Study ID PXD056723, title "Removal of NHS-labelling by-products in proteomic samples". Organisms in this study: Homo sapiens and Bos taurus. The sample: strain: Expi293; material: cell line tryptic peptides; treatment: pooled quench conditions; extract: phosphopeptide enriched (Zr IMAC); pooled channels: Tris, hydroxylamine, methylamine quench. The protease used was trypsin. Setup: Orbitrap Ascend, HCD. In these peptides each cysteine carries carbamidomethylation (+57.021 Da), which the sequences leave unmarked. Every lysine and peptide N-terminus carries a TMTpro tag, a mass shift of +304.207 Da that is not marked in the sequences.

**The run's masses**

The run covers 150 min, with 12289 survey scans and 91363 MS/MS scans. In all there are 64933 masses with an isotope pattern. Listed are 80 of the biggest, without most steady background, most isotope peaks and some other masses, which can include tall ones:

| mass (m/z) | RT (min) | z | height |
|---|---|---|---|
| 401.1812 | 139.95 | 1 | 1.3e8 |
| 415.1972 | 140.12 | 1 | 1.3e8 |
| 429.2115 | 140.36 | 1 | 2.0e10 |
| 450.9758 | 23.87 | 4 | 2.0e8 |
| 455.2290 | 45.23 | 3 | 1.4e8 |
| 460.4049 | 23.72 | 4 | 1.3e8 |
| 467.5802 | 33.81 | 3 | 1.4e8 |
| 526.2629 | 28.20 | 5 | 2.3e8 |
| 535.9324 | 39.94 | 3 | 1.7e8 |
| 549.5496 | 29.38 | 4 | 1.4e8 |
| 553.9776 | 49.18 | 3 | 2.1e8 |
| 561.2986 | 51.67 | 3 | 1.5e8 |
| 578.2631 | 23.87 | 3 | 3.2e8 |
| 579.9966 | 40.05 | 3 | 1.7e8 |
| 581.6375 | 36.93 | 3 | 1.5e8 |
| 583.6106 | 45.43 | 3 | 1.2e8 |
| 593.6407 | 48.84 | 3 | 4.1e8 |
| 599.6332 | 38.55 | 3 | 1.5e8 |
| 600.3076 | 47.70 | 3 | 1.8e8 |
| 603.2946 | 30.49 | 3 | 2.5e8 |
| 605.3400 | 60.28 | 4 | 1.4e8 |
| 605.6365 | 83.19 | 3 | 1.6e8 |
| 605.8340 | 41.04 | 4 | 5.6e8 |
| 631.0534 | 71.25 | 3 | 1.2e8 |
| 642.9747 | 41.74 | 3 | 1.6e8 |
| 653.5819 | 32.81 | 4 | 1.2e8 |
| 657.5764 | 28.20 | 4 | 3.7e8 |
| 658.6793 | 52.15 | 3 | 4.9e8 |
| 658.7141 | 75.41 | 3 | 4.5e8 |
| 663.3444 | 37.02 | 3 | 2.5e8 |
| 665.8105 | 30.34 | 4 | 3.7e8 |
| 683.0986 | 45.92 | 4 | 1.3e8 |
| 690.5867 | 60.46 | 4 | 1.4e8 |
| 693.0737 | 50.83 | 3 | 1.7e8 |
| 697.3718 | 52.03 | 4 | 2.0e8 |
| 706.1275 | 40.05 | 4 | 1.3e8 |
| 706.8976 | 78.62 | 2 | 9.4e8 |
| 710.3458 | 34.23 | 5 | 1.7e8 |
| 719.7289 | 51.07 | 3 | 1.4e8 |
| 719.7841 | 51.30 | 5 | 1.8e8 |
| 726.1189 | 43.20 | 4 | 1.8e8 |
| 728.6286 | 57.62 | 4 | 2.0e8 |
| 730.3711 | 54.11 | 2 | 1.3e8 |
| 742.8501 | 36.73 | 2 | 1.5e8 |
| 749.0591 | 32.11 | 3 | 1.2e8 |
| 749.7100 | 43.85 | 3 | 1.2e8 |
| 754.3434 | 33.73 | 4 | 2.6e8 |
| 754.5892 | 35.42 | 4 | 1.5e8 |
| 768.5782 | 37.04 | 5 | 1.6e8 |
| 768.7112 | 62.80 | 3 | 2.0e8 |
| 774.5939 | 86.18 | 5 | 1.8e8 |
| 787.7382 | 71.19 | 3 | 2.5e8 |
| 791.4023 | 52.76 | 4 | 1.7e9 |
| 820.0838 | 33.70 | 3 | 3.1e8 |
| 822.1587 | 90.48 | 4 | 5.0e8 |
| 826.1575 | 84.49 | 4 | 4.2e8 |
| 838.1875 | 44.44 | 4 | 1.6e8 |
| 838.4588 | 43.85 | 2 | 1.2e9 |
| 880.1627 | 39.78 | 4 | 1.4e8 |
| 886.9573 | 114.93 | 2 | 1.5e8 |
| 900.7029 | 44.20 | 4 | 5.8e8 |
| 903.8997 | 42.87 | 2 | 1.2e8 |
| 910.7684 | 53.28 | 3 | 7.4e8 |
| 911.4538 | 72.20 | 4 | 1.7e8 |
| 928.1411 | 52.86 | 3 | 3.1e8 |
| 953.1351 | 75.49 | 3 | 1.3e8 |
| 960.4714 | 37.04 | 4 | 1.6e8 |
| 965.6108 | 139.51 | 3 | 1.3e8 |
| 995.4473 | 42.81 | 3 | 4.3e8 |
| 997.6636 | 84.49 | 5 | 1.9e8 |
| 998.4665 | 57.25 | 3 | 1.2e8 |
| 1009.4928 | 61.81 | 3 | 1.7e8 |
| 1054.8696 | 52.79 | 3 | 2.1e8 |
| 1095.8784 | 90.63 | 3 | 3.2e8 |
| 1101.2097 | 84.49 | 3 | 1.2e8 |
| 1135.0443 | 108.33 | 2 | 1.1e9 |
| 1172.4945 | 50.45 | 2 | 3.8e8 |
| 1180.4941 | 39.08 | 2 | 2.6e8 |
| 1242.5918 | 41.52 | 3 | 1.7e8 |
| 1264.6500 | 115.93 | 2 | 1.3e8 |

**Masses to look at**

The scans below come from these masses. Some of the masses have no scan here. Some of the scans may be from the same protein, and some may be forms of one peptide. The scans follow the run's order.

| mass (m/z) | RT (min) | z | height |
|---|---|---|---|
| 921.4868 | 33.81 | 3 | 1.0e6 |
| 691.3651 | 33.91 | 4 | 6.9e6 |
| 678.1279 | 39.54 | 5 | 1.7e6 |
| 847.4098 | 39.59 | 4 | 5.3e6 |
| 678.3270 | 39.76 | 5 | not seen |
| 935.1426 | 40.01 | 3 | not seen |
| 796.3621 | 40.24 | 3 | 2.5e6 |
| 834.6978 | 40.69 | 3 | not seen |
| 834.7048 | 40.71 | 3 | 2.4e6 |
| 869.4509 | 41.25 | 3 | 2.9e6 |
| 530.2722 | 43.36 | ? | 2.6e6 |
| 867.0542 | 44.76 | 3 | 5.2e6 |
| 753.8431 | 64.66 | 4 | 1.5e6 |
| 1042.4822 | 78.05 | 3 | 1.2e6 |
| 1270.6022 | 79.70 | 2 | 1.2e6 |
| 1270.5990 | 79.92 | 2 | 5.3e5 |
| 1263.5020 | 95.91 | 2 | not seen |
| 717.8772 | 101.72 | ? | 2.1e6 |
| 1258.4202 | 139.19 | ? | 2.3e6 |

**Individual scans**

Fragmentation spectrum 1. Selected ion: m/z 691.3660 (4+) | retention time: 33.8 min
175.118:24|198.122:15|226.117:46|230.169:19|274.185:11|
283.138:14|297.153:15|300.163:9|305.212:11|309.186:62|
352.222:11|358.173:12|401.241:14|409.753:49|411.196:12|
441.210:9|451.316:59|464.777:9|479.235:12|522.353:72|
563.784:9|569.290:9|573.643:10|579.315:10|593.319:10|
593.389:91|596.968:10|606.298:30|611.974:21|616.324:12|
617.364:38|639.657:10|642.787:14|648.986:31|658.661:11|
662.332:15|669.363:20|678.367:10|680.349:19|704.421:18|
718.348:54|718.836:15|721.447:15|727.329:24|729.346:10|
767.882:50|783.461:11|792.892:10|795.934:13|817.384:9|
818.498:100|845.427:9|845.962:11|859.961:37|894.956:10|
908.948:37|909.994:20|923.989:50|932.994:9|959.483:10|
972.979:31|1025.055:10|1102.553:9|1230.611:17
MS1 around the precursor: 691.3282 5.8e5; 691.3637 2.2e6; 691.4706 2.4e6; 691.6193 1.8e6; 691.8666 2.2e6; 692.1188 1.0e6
Peptide matches:
- RSS[Phospho]PSARPPDVPGQQPQAAK - good
- RS[Phospho]SPSARPPDVPGQQPQAAK - speculative
From: E3 ubiquitin-protein ligase ZFP91 (ZFP91, Q96JP5)
Annotated peaks under the best match:
198.122,int(QP-CO)
226.117,int(QP)
283.138,int(PGQ)
297.153,int(PQA)
305.212,tag ion
309.186,b3-H3PO4++
358.173,b3++
401.241,y5-NH3++
409.753,y5++
411.196,int(PGQQ)
441.210,b5-H2O++
451.316,y1
479.235,b10+++
522.353,y2
563.784,b7++
593.389,y3
606.298,b14+++
617.364,b3-H3PO4
648.986,b15+++
669.363,b10-H3PO4++
704.421,y4-NH3
718.348,b10++
721.447,y4
767.882,b11++
795.934,b13-H3PO4++
818.498,y5
859.961,b14-H3PO4++
908.948,b14++
923.989,b15-H3PO4++
972.979,b15++

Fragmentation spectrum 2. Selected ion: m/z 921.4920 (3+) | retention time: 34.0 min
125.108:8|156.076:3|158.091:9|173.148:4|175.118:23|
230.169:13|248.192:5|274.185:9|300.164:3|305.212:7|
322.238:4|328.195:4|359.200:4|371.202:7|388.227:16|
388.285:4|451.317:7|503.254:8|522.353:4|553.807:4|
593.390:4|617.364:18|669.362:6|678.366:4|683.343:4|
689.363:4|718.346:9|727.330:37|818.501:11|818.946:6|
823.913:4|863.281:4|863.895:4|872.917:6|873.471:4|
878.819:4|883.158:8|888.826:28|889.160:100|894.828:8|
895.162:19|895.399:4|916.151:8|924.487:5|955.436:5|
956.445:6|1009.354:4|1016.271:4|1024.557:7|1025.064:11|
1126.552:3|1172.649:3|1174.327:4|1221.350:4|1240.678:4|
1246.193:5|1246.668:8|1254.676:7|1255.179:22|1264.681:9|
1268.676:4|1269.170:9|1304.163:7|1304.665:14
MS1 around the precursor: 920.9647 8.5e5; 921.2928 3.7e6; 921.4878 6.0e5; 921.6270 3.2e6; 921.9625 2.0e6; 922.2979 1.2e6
Same neutral mass as scan 1, at another charge and at about the same time. Recurring here: scan 1's b10++, y1, y2, y3 and y5.
Peptide matches:
- RSS[Phospho]PSARPPDVPGQQPQAAK - fair
- RS[Phospho]SPSARPPDVPGQQPQAAK - speculative
From: E3 ubiquitin-protein ligase ZFP91 (ZFP91, Q96JP5)
Annotated peaks under the best match:
305.212,tag ion
451.317,y1
522.353,y2
593.390,y3
617.364,b3-H3PO4
669.362,b10-H3PO4++
718.346,b10++
818.501,y5
818.946,y13++
888.826,prec-H3PO4+++
1024.557,y17++
1025.064,y17++ isotope
1126.552,b7

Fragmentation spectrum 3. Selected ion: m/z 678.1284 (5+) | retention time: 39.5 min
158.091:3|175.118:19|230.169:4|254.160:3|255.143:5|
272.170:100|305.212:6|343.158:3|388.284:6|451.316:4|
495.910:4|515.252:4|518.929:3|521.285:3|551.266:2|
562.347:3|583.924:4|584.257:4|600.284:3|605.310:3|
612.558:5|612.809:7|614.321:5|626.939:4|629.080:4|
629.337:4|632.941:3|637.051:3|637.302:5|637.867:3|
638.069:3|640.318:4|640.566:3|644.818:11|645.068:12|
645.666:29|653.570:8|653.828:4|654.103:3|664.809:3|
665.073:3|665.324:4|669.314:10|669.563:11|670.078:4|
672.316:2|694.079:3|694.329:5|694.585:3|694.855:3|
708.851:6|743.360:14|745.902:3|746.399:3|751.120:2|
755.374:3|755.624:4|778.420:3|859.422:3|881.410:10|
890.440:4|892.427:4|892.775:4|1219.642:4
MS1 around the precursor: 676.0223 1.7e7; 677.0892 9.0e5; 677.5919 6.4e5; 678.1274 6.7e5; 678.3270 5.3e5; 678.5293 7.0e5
Peptide matches:
- SESGTDLREHS[Phospho]PSESEKEVVGADPR - good
From: Transcriptional repressor NF-X1 (NFX1, Q12986)
Annotated peaks:
158.091,y1-NH3
175.118,y1
254.160,y2-H2O
255.143,y2-NH3
272.170,y2
305.212,tag ion
343.158,int(VGAD)
515.252,y5
521.285,b2
562.347,int(EK)
614.321,y6
632.941,b14+++
637.867,y9++
640.318,b9++
708.851,b10++
743.360,b11-H3PO4++
745.902,y11++
746.399,y11++ isotope
778.420,int(ESEK)
881.410,b6

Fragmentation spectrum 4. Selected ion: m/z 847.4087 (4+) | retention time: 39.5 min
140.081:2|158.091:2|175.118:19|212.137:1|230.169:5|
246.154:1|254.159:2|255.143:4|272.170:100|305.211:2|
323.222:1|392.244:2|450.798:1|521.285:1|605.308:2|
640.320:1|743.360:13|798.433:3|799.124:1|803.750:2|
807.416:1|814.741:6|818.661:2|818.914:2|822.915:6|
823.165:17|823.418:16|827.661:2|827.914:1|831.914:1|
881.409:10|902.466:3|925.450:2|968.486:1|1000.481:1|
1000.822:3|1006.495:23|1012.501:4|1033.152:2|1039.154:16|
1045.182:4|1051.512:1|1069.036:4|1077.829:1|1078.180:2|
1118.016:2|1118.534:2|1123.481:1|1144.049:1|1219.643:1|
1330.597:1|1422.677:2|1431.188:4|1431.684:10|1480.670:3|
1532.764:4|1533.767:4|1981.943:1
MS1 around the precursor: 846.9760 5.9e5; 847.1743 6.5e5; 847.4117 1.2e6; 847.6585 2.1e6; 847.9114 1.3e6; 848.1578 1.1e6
The same neutral mass as scan 3, in a different charge state and at about the same time. Shared peaks include that scan's b2, b6, b9++, y1 and y2.
Peptide matches:
- SESGTDLREHS[Phospho]PSESEKEVVGADPR - good
From: Transcriptional repressor NF-X1 (NFX1, Q12986)
Annotated peaks:
158.091,y1-NH3
175.118,y1
254.159,y2-H2O
255.143,y2-NH3
272.170,y2
305.211,tag ion
392.244,b1
521.285,b2
640.320,b9++
743.360,b11-H3PO4++
822.915,prec-H3PO4++++
823.165,prec-H3PO4++++ isotope
823.418,prec-H3PO4++++ 2nd isotope
881.409,b6
902.466,y14++
1039.154,b23+++

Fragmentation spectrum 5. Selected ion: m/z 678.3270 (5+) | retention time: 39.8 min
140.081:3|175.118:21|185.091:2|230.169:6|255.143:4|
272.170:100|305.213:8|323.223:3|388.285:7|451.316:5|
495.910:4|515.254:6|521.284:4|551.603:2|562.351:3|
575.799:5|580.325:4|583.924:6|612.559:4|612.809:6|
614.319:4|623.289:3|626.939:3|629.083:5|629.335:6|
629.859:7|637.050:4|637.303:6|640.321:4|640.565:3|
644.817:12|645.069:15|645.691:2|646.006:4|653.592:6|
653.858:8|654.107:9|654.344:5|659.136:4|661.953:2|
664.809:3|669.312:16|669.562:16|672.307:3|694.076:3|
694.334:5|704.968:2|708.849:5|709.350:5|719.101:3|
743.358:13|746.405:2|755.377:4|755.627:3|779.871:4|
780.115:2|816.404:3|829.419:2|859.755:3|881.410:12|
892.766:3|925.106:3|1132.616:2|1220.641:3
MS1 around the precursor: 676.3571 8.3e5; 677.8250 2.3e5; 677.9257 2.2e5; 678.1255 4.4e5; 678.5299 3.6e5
Peptide matches:
- SESGTDLREHS[Phospho]PSESEKEVVGADPR isolated at M+1 - good
From: Transcriptional repressor NF-X1 (NFX1, Q12986)
Annotated peaks:
175.118,y1
185.091,int(PS)
255.143,y2-NH3
272.170,y2
305.213,tag ion
515.254,y5
521.284,b2
562.351,int(EK)
575.799,b8++
580.325,a3
614.319,y6
640.321,b9++
661.953,b15+++
704.968,b16+++
708.849,b10++
709.350,b10++ isotope
743.358,b11-H3PO4++
881.410,b6
925.106,b19+++

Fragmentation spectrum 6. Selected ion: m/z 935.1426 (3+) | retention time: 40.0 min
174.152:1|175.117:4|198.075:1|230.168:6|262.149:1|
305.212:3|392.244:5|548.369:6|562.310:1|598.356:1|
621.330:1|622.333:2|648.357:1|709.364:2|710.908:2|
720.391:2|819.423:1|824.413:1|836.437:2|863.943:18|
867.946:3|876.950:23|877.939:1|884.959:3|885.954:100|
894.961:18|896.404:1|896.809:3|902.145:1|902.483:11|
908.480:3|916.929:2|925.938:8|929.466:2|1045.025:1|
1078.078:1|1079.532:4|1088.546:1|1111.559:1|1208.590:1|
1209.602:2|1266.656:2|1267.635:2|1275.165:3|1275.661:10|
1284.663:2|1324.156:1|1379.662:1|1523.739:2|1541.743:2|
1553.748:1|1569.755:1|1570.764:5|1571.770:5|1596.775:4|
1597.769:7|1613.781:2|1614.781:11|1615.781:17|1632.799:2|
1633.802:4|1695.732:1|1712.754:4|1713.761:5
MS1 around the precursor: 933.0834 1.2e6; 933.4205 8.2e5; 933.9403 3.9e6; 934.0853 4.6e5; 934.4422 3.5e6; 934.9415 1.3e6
Peptide matches:
- SQQTSFQSSPCNKS[Phospho]PK - good
From: Transcriptional repressor NF-X1 (NFX1, Q12986)
Annotated peaks:
305.212,tag ion
392.244,b1
548.369,y2
648.357,b3
710.908,y7-H3PO4++
836.437,b5
902.483,prec-H3PO4+++
929.466,prec-NH3+++
1045.025,b13++
1079.532,b14-H3PO4++
1111.559,b7

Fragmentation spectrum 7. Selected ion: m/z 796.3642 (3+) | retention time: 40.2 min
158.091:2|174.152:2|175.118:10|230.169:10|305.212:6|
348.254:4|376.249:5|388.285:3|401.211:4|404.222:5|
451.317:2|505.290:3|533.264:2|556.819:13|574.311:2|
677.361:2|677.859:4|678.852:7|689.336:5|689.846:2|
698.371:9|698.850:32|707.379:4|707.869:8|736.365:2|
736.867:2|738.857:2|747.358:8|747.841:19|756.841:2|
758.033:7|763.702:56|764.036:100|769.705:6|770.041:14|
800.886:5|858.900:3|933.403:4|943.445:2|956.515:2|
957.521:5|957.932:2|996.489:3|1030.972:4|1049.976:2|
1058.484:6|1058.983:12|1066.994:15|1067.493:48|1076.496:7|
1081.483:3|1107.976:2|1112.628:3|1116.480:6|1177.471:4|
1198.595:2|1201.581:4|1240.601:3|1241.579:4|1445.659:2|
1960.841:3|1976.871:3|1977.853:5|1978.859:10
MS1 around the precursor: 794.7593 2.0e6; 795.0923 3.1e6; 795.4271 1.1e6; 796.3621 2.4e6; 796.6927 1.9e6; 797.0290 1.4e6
Peptide matches:
- AES[Phospho]DEDEDFKEQTR - firm
From: Septin-2 (SEPTIN2, Q15019)
Annotated peaks:
158.091,y1-NH3
175.118,y1
305.212,tag ion
348.254,a1
376.249,b1
404.222,y3
505.290,b2
533.264,y4
556.819,y6++
574.311,b3-H3PO4
678.852,y8++
689.336,b4-H3PO4
736.365,y9++
736.867,y9++ isotope
763.702,prec-H3PO4+++
764.036,prec-H3PO4+++ isotope
800.886,y10++
933.403,b6-H3PO4
943.445,b11-H3PO4++
1112.628,y6
1177.471,b8-H3PO4

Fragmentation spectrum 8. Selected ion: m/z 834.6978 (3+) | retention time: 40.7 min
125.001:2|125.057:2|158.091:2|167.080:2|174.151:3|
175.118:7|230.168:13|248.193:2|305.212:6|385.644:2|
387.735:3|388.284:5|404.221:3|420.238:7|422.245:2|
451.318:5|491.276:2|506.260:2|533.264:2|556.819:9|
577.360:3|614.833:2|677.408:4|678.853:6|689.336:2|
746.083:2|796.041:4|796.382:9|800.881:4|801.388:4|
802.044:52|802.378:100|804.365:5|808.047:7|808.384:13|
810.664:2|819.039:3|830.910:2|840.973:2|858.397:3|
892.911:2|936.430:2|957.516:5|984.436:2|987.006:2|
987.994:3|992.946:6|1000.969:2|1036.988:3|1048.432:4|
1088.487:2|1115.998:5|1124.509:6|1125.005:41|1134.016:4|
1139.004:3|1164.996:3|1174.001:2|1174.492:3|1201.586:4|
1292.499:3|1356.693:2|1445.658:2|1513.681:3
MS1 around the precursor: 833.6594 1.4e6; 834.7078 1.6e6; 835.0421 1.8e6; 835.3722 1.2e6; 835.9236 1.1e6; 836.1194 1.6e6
Relative to scan 7, this peptide measures about 115.00 Da heavier. Shared peaks include scan 7's y1, y3, y4, y6++, y8++ and y10++.
Peptide matches:
- DAES[Phospho]DEDEDFKEQTR - firm
From: Septin-2 (SEPTIN2, Q15019)
Annotated peaks:
158.091,y1-NH3
175.118,y1
305.212,tag ion
404.221,y3
420.238,b1
491.276,b2
533.264,y4
556.819,y6++
678.853,y8++
689.336,b4-H3PO4
800.881,y10++
801.388,y10++ isotope
802.044,prec-H3PO4+++
802.378,prec-H3PO4+++ isotope
804.365,b5-H3PO4
858.397,y11++
892.911,y12-H3PO4++
936.430,b11-H3PO4++
992.946,y14-H3PO4++
1000.969,b12-H3PO4++
1048.432,b7-H3PO4
1292.499,b9-H3PO4
1356.693,y8

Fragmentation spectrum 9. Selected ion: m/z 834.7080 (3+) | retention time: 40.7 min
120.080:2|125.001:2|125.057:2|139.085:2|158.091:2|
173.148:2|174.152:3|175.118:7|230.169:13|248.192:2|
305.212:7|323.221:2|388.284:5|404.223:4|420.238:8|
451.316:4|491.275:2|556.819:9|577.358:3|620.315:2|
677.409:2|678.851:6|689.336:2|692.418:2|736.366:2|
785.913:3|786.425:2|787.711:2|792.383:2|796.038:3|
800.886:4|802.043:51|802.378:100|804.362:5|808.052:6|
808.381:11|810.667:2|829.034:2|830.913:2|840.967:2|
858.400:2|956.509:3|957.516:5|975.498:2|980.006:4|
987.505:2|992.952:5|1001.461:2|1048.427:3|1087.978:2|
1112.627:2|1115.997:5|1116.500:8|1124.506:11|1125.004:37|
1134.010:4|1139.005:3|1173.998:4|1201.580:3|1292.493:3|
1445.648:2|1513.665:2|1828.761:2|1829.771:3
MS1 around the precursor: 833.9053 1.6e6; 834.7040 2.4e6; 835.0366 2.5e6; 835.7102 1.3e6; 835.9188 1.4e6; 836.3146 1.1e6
The same precursor as scan 8 and at about the same time. The peaks in common include that scan's b1, b2, y1, y3, y6++, y8++, y10++ and y11++.
Peptide matches:
- DAES[Phospho]DEDEDFKEQTR - firm
From: Septin-2 (SEPTIN2, Q15019)
Annotated peaks:
120.080,imm(F)
158.091,y1-NH3
175.118,y1
305.212,tag ion
404.223,y3
420.238,b1
491.275,b2
556.819,y6++
620.315,b3
678.851,y8++
689.336,b4-H3PO4
736.366,y9++
800.886,y10++
802.043,prec-H3PO4+++
802.378,prec-H3PO4+++ isotope
804.362,b5-H3PO4
829.034,prec-NH3+++
858.400,y11++
992.952,y14-H3PO4++
1048.427,b7-H3PO4
1112.627,y6
1292.493,b9-H3PO4

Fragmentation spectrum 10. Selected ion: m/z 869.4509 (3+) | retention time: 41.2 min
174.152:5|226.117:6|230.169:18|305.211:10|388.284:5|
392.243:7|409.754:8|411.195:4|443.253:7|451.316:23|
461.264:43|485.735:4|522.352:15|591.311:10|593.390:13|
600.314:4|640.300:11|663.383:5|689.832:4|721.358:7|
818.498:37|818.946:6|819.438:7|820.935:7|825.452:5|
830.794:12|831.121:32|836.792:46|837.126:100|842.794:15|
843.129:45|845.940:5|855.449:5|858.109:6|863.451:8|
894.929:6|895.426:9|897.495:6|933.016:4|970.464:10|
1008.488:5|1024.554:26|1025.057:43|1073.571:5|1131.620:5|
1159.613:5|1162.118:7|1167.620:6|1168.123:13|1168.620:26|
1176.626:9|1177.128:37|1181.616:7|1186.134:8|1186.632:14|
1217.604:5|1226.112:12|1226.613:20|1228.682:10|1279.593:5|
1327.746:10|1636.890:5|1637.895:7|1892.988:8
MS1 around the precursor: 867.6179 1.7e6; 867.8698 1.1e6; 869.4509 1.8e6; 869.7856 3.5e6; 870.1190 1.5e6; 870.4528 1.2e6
Relative to scan 1, this peptide measures about 156.10 Da lighter. Recurring here: that scan's y1, y2, y3, y5 and y5++. Shifted by that mass, divided by the ion's charge: scan 1's b7++ to 485.735 (b6++ here), b10++ to 640.300 (b9++ here), b11++ to 689.832 (b10++ here), b15++ to 894.929 (b14++ here).
Peptide matches:
- SS[Phospho]PSARPPDVPGQQPQAAK - firm
From: E3 ubiquitin-protein ligase ZFP91 (ZFP91, Q96JP5)
Annotated peaks:
305.211,tag ion
392.243,b1
409.754,y5++
411.195,int(PGQQ)
451.316,y1
461.264,b2-H3PO4
485.735,b6++
522.352,y2
591.311,b9-H3PO4++
593.390,y3
640.300,b9++
689.832,b10++
818.498,y5
818.946,y13++
836.792,prec-H3PO4+++
837.126,prec-H3PO4+++ isotope
845.940,b14-H3PO4++
863.451,prec-H2O+++
894.929,b14++
895.426,b14++ isotope
970.464,b6
1024.554,y17++
1025.057,y17++ isotope
1181.616,b9-H3PO4
1228.682,y9
1279.593,b9
1327.746,y10
1636.890,y13
1637.895,y13 isotope

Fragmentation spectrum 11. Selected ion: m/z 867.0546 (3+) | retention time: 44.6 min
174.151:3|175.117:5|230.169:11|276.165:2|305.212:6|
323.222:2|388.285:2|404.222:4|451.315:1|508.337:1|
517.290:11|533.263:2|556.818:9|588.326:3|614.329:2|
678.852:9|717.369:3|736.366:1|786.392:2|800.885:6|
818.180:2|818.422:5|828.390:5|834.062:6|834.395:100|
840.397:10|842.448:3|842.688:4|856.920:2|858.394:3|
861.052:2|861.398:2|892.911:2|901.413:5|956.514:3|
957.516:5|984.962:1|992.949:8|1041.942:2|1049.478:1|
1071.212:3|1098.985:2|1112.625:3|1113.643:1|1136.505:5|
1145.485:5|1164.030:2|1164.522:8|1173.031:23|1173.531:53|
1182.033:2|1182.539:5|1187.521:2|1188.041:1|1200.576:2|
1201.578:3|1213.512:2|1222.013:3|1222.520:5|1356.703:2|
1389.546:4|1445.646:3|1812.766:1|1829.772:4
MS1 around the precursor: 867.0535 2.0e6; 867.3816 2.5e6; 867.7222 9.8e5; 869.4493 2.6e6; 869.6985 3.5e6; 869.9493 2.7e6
Against scan 9, this peptide measures about 97.04 Da heavier. Shared peaks include scan 9's y1, y3, y6, y6++, y8++, y9++, y10++ and y11++. Moved by the same mass: that scan's b1 to 517.290 (b2 here), b2 to 588.326 (b3 here), b3 to 717.369 (b4 here).
Peptide matches:
- PDAES[Phospho]DEDEDFKEQTR - firm
From: Septin-2 (SEPTIN2, Q15019)
Annotated peaks:
175.117,y1
276.165,y2
305.212,tag ion
404.222,y3
517.290,b2
533.263,y4
556.818,y6++
588.326,b3
614.329,y7++
678.852,y8++
717.369,b4
736.366,y9++
786.392,b5-H3PO4
800.885,y10++
834.395,prec-H3PO4+++
858.394,y11++
861.052,prec-H2O+++
892.911,y12-H3PO4++
901.413,b6-H3PO4
984.962,b12-H3PO4++
992.949,y14-H3PO4++
1041.942,y14++
1049.478,b13-H3PO4++
1112.625,y6
1145.485,b8-H3PO4
1164.030,b15-H3PO4++
1356.703,y8
1389.546,b10-H3PO4

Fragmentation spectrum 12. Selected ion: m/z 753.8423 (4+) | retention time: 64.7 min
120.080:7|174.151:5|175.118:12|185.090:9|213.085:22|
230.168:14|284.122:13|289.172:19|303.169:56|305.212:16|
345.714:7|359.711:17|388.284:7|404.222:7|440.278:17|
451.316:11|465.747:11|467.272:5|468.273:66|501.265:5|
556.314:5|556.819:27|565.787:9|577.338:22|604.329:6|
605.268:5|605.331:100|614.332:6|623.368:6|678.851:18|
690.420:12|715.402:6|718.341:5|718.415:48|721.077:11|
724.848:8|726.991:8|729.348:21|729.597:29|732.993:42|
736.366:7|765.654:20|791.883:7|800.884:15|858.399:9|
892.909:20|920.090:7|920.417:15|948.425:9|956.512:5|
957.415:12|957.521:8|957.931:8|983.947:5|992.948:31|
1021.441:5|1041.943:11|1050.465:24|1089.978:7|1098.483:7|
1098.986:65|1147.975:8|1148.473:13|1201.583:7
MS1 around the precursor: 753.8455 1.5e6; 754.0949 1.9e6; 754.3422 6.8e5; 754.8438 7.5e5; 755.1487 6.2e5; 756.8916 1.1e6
Against scan 11, the neutral mass is about 413.20 Da heavier. Recurring here: that scan's y3, y6++, y7++, y8++, y9++, y10++, y11++ and y14++.
Peptide matches:
- YHLPDAES[Phospho]DEDEDFKEQTR - firm
From: Septin-2 (SEPTIN2, Q15019)
Annotated peaks:
120.080,imm(F)
175.118,y1
185.090,int(PD-CO)
213.085,int(PD)
284.122,int(PDA)
303.169,b2++
305.212,tag ion
359.711,b3++
404.222,y3
440.278,a1
465.747,b5++
468.273,b1
501.265,b6++
556.819,y6++
565.787,b7++
577.338,a2
605.331,b2
614.332,y7++
678.851,y8++
690.420,a3
718.415,b3
729.348,prec-H3PO4++++
729.597,prec-H3PO4++++ isotope
736.366,y9++
765.654,y16+++
791.883,y10-H2O++
800.884,y10++
858.399,y11++
892.909,y12-H3PO4++
992.948,y14-H3PO4++
1041.943,y14++
1050.465,y15-H3PO4++
1098.986,y16-H3PO4++
1147.975,y16++
1148.473,y16++ isotope

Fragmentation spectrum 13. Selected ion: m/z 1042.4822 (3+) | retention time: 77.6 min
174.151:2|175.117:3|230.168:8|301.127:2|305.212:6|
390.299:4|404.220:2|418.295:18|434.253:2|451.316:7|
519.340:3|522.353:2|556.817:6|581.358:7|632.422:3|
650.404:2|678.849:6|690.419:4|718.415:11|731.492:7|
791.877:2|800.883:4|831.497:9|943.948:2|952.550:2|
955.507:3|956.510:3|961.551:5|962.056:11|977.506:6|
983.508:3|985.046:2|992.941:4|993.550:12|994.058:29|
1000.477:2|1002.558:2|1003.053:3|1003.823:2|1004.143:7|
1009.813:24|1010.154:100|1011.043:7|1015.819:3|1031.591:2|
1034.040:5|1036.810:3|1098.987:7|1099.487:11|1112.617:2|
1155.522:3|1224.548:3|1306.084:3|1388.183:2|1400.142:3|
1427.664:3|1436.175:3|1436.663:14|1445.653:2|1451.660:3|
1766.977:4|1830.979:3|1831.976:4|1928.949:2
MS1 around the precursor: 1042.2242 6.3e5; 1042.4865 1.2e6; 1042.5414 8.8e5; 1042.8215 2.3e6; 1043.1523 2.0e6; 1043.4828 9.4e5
Compared with scan 12, the neutral mass is about 113.08 Da heavier. Recurring here: that scan's y1, y3, y6++, y8++ and y10++. Shifted by that mass: that scan's b1 to 581.358 (b2 here), b2 to 718.415 (b3 here), b3 to 831.497 (b4 here).
Peptide matches:
- IYHLPDAES[Phospho]DEDEDFKEQTR - firm
From: Septin-2 (SEPTIN2, Q15019)
Annotated peaks:
175.117,y1
305.212,tag ion
390.299,a1
404.220,y3
418.295,b1
556.817,y6++
581.358,b2
678.849,y8++
690.419,a3
718.415,b3
791.877,y10-H2O++
800.883,y10++
831.497,b4
992.941,y14-H3PO4++
1009.813,prec-H3PO4+++
1036.810,prec-NH3+++
1098.987,y16-H3PO4++
1099.487,y16-H3PO4++ isotope
1112.617,y6
1155.522,y17-H3PO4++

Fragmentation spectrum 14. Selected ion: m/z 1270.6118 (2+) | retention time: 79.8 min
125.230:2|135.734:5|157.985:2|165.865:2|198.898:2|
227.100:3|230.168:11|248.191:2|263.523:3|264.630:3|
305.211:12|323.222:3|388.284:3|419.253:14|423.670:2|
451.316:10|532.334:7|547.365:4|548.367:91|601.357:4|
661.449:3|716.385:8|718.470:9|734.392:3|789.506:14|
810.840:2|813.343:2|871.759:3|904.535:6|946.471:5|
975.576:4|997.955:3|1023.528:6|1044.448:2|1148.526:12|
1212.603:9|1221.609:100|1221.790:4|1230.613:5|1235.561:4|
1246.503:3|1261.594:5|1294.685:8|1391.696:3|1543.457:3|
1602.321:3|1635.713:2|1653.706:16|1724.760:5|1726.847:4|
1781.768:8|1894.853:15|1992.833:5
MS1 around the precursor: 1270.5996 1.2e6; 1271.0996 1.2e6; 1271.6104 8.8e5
Peptide matches:
- NLS[Phospho]DTESDSMTADAGLPK - tentative
- NLSDT[Phospho]ESDSMTADAGLPK - tentative
From: Uncharacterized protein C19orf44 (C19orf44, Q9H6X5)
Annotated peaks under the best match:
305.211,tag ion
419.253,b1
451.316,y1
532.334,b2
548.367,y2
601.357,b3-H3PO4
661.449,y3
716.385,b4-H3PO4
718.470,y4
789.506,y5
904.535,y6
946.471,b6-H3PO4
975.576,y7
1044.448,b6
1148.526,b8-H3PO4
1221.609,prec-H3PO4++
1235.561,b9-H3PO4
1246.503,b8
1261.594,prec-H2O++
1294.685,y10
1391.696,y11-H2O
1653.706,b13-H3PO4
1726.847,y14
1781.768,b15-H3PO4
1894.853,b16-H3PO4
1992.833,b16

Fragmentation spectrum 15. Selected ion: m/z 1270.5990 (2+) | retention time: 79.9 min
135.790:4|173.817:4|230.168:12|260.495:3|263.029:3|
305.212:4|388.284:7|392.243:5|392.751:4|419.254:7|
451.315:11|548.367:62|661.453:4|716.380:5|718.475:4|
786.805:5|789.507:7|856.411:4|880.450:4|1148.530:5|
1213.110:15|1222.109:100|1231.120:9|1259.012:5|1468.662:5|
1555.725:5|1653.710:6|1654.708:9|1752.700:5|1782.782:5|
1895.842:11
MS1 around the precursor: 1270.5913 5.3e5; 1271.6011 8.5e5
Peptide matches:
- NLS[Phospho]DTESDSMTADAGLPK - tentative
- NLSDTES[Phospho]DSMTADAGLPK - speculative
- NLSDT[Phospho]ESDSMTADAGLPK - speculative
- NLSDTESDS[Phospho]MTADAGLPK - speculative
From: Uncharacterized protein C19orf44 (C19orf44, Q9H6X5)
Annotated peaks under the best match:
305.212,tag ion
419.254,b1
451.315,y1
548.367,y2
661.453,y3
716.380,b4-H3PO4
718.475,y4
789.507,y5
1148.530,b8-H3PO4
1653.710,b13-H3PO4
1654.708,b13-H3PO4 isotope

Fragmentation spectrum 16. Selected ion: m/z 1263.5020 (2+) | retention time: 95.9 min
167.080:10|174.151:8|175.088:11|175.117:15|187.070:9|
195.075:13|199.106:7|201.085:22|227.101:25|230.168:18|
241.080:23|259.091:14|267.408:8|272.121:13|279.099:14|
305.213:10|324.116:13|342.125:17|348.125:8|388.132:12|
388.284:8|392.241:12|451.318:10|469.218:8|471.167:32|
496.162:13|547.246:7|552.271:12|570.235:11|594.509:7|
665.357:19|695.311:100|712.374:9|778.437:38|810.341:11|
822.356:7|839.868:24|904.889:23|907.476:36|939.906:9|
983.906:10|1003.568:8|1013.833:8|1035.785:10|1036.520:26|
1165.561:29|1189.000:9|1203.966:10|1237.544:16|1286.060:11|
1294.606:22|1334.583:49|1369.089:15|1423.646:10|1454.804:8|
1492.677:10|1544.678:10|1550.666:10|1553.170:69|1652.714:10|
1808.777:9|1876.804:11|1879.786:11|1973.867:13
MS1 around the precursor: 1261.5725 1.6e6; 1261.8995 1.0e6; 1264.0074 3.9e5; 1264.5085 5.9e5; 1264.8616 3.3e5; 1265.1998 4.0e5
Peptide matches:
- SCLLEEEEES[Phospho]GEEAAEAME - firm
From: Ribonuclease P/MRP protein subunit POP5 (POP5, Q969H6)
Annotated peaks:
272.121,int(EAA)
279.099,y2
305.213,tag ion
388.132,int(EEE)
392.241,b1
552.271,b2
665.357,b3
778.437,b4
907.476,b5
1036.520,b6
1165.561,b7
1294.606,b8
1423.646,b9
1492.677,b10-H3PO4

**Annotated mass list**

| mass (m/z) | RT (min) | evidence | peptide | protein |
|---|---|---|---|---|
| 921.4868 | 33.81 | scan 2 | RSS[Phospho]PSARPPDVPGQQPQAAK (site uncertain) | ZFP91 |
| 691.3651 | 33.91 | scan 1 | RSS[Phospho]PSARPPDVPGQQPQAAK (site uncertain) | ZFP91 |
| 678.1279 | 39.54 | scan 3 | SESGTDLREHS[Phospho]PSESEKEVVGADPR | NFX1 |
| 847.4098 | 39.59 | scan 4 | SESGTDLREHS[Phospho]PSESEKEVVGADPR | NFX1 |
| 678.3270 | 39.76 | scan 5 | SESGTDLREHS[Phospho]PSESEKEVVGADPR isolated at M+1 | NFX1 |
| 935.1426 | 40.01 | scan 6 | SQQTSFQSSPCNKS[Phospho]PK | NFX1 |
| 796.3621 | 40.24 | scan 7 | AES[Phospho]DEDEDFKEQTR | SEPTIN2 |
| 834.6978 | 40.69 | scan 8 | DAES[Phospho]DEDEDFKEQTR | SEPTIN2 |
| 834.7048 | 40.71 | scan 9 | DAES[Phospho]DEDEDFKEQTR | SEPTIN2 |
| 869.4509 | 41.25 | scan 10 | SS[Phospho]PSARPPDVPGQQPQAAK | ZFP91 |
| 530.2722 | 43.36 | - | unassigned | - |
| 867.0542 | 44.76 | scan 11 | PDAES[Phospho]DEDEDFKEQTR | SEPTIN2 |
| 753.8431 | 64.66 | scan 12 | YHLPDAES[Phospho]DEDEDFKEQTR | SEPTIN2 |
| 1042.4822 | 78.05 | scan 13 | IYHLPDAES[Phospho]DEDEDFKEQTR | SEPTIN2 |
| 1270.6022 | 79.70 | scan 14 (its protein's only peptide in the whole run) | NLS[Phospho]DTESDSMTADAGLPK (site uncertain) | C19orf44 (rests on one peptide) |
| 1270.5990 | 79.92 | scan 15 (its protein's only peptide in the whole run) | NLS[Phospho]DTESDSMTADAGLPK (site uncertain) | C19orf44 (rests on one peptide) |
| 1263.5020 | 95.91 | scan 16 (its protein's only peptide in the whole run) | SCLLEEEEES[Phospho]GEEAAEAME | POP5 (rests on one peptide) |
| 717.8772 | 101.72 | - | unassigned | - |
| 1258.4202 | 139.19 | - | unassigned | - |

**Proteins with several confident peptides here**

- Scans 1, 2 and 10: 2 peptides of E3 ubiquitin-protein ligase ZFP91 (ZFP91, Q96JP5). These scans cover residues 81-100 of its 570 residues.
- Scans 3, 4, 5 and 6: 2 peptides of Transcriptional repressor NF-X1 (NFX1, Q12986). These scans cover residues 82-97 and 140-164 of its 1120 residues.
- Scans 7, 8, 9, 11, 12 and 13: 5 peptides of Septin-2 (SEPTIN2, Q15019). These scans cover residues 210-229 of its 361 residues.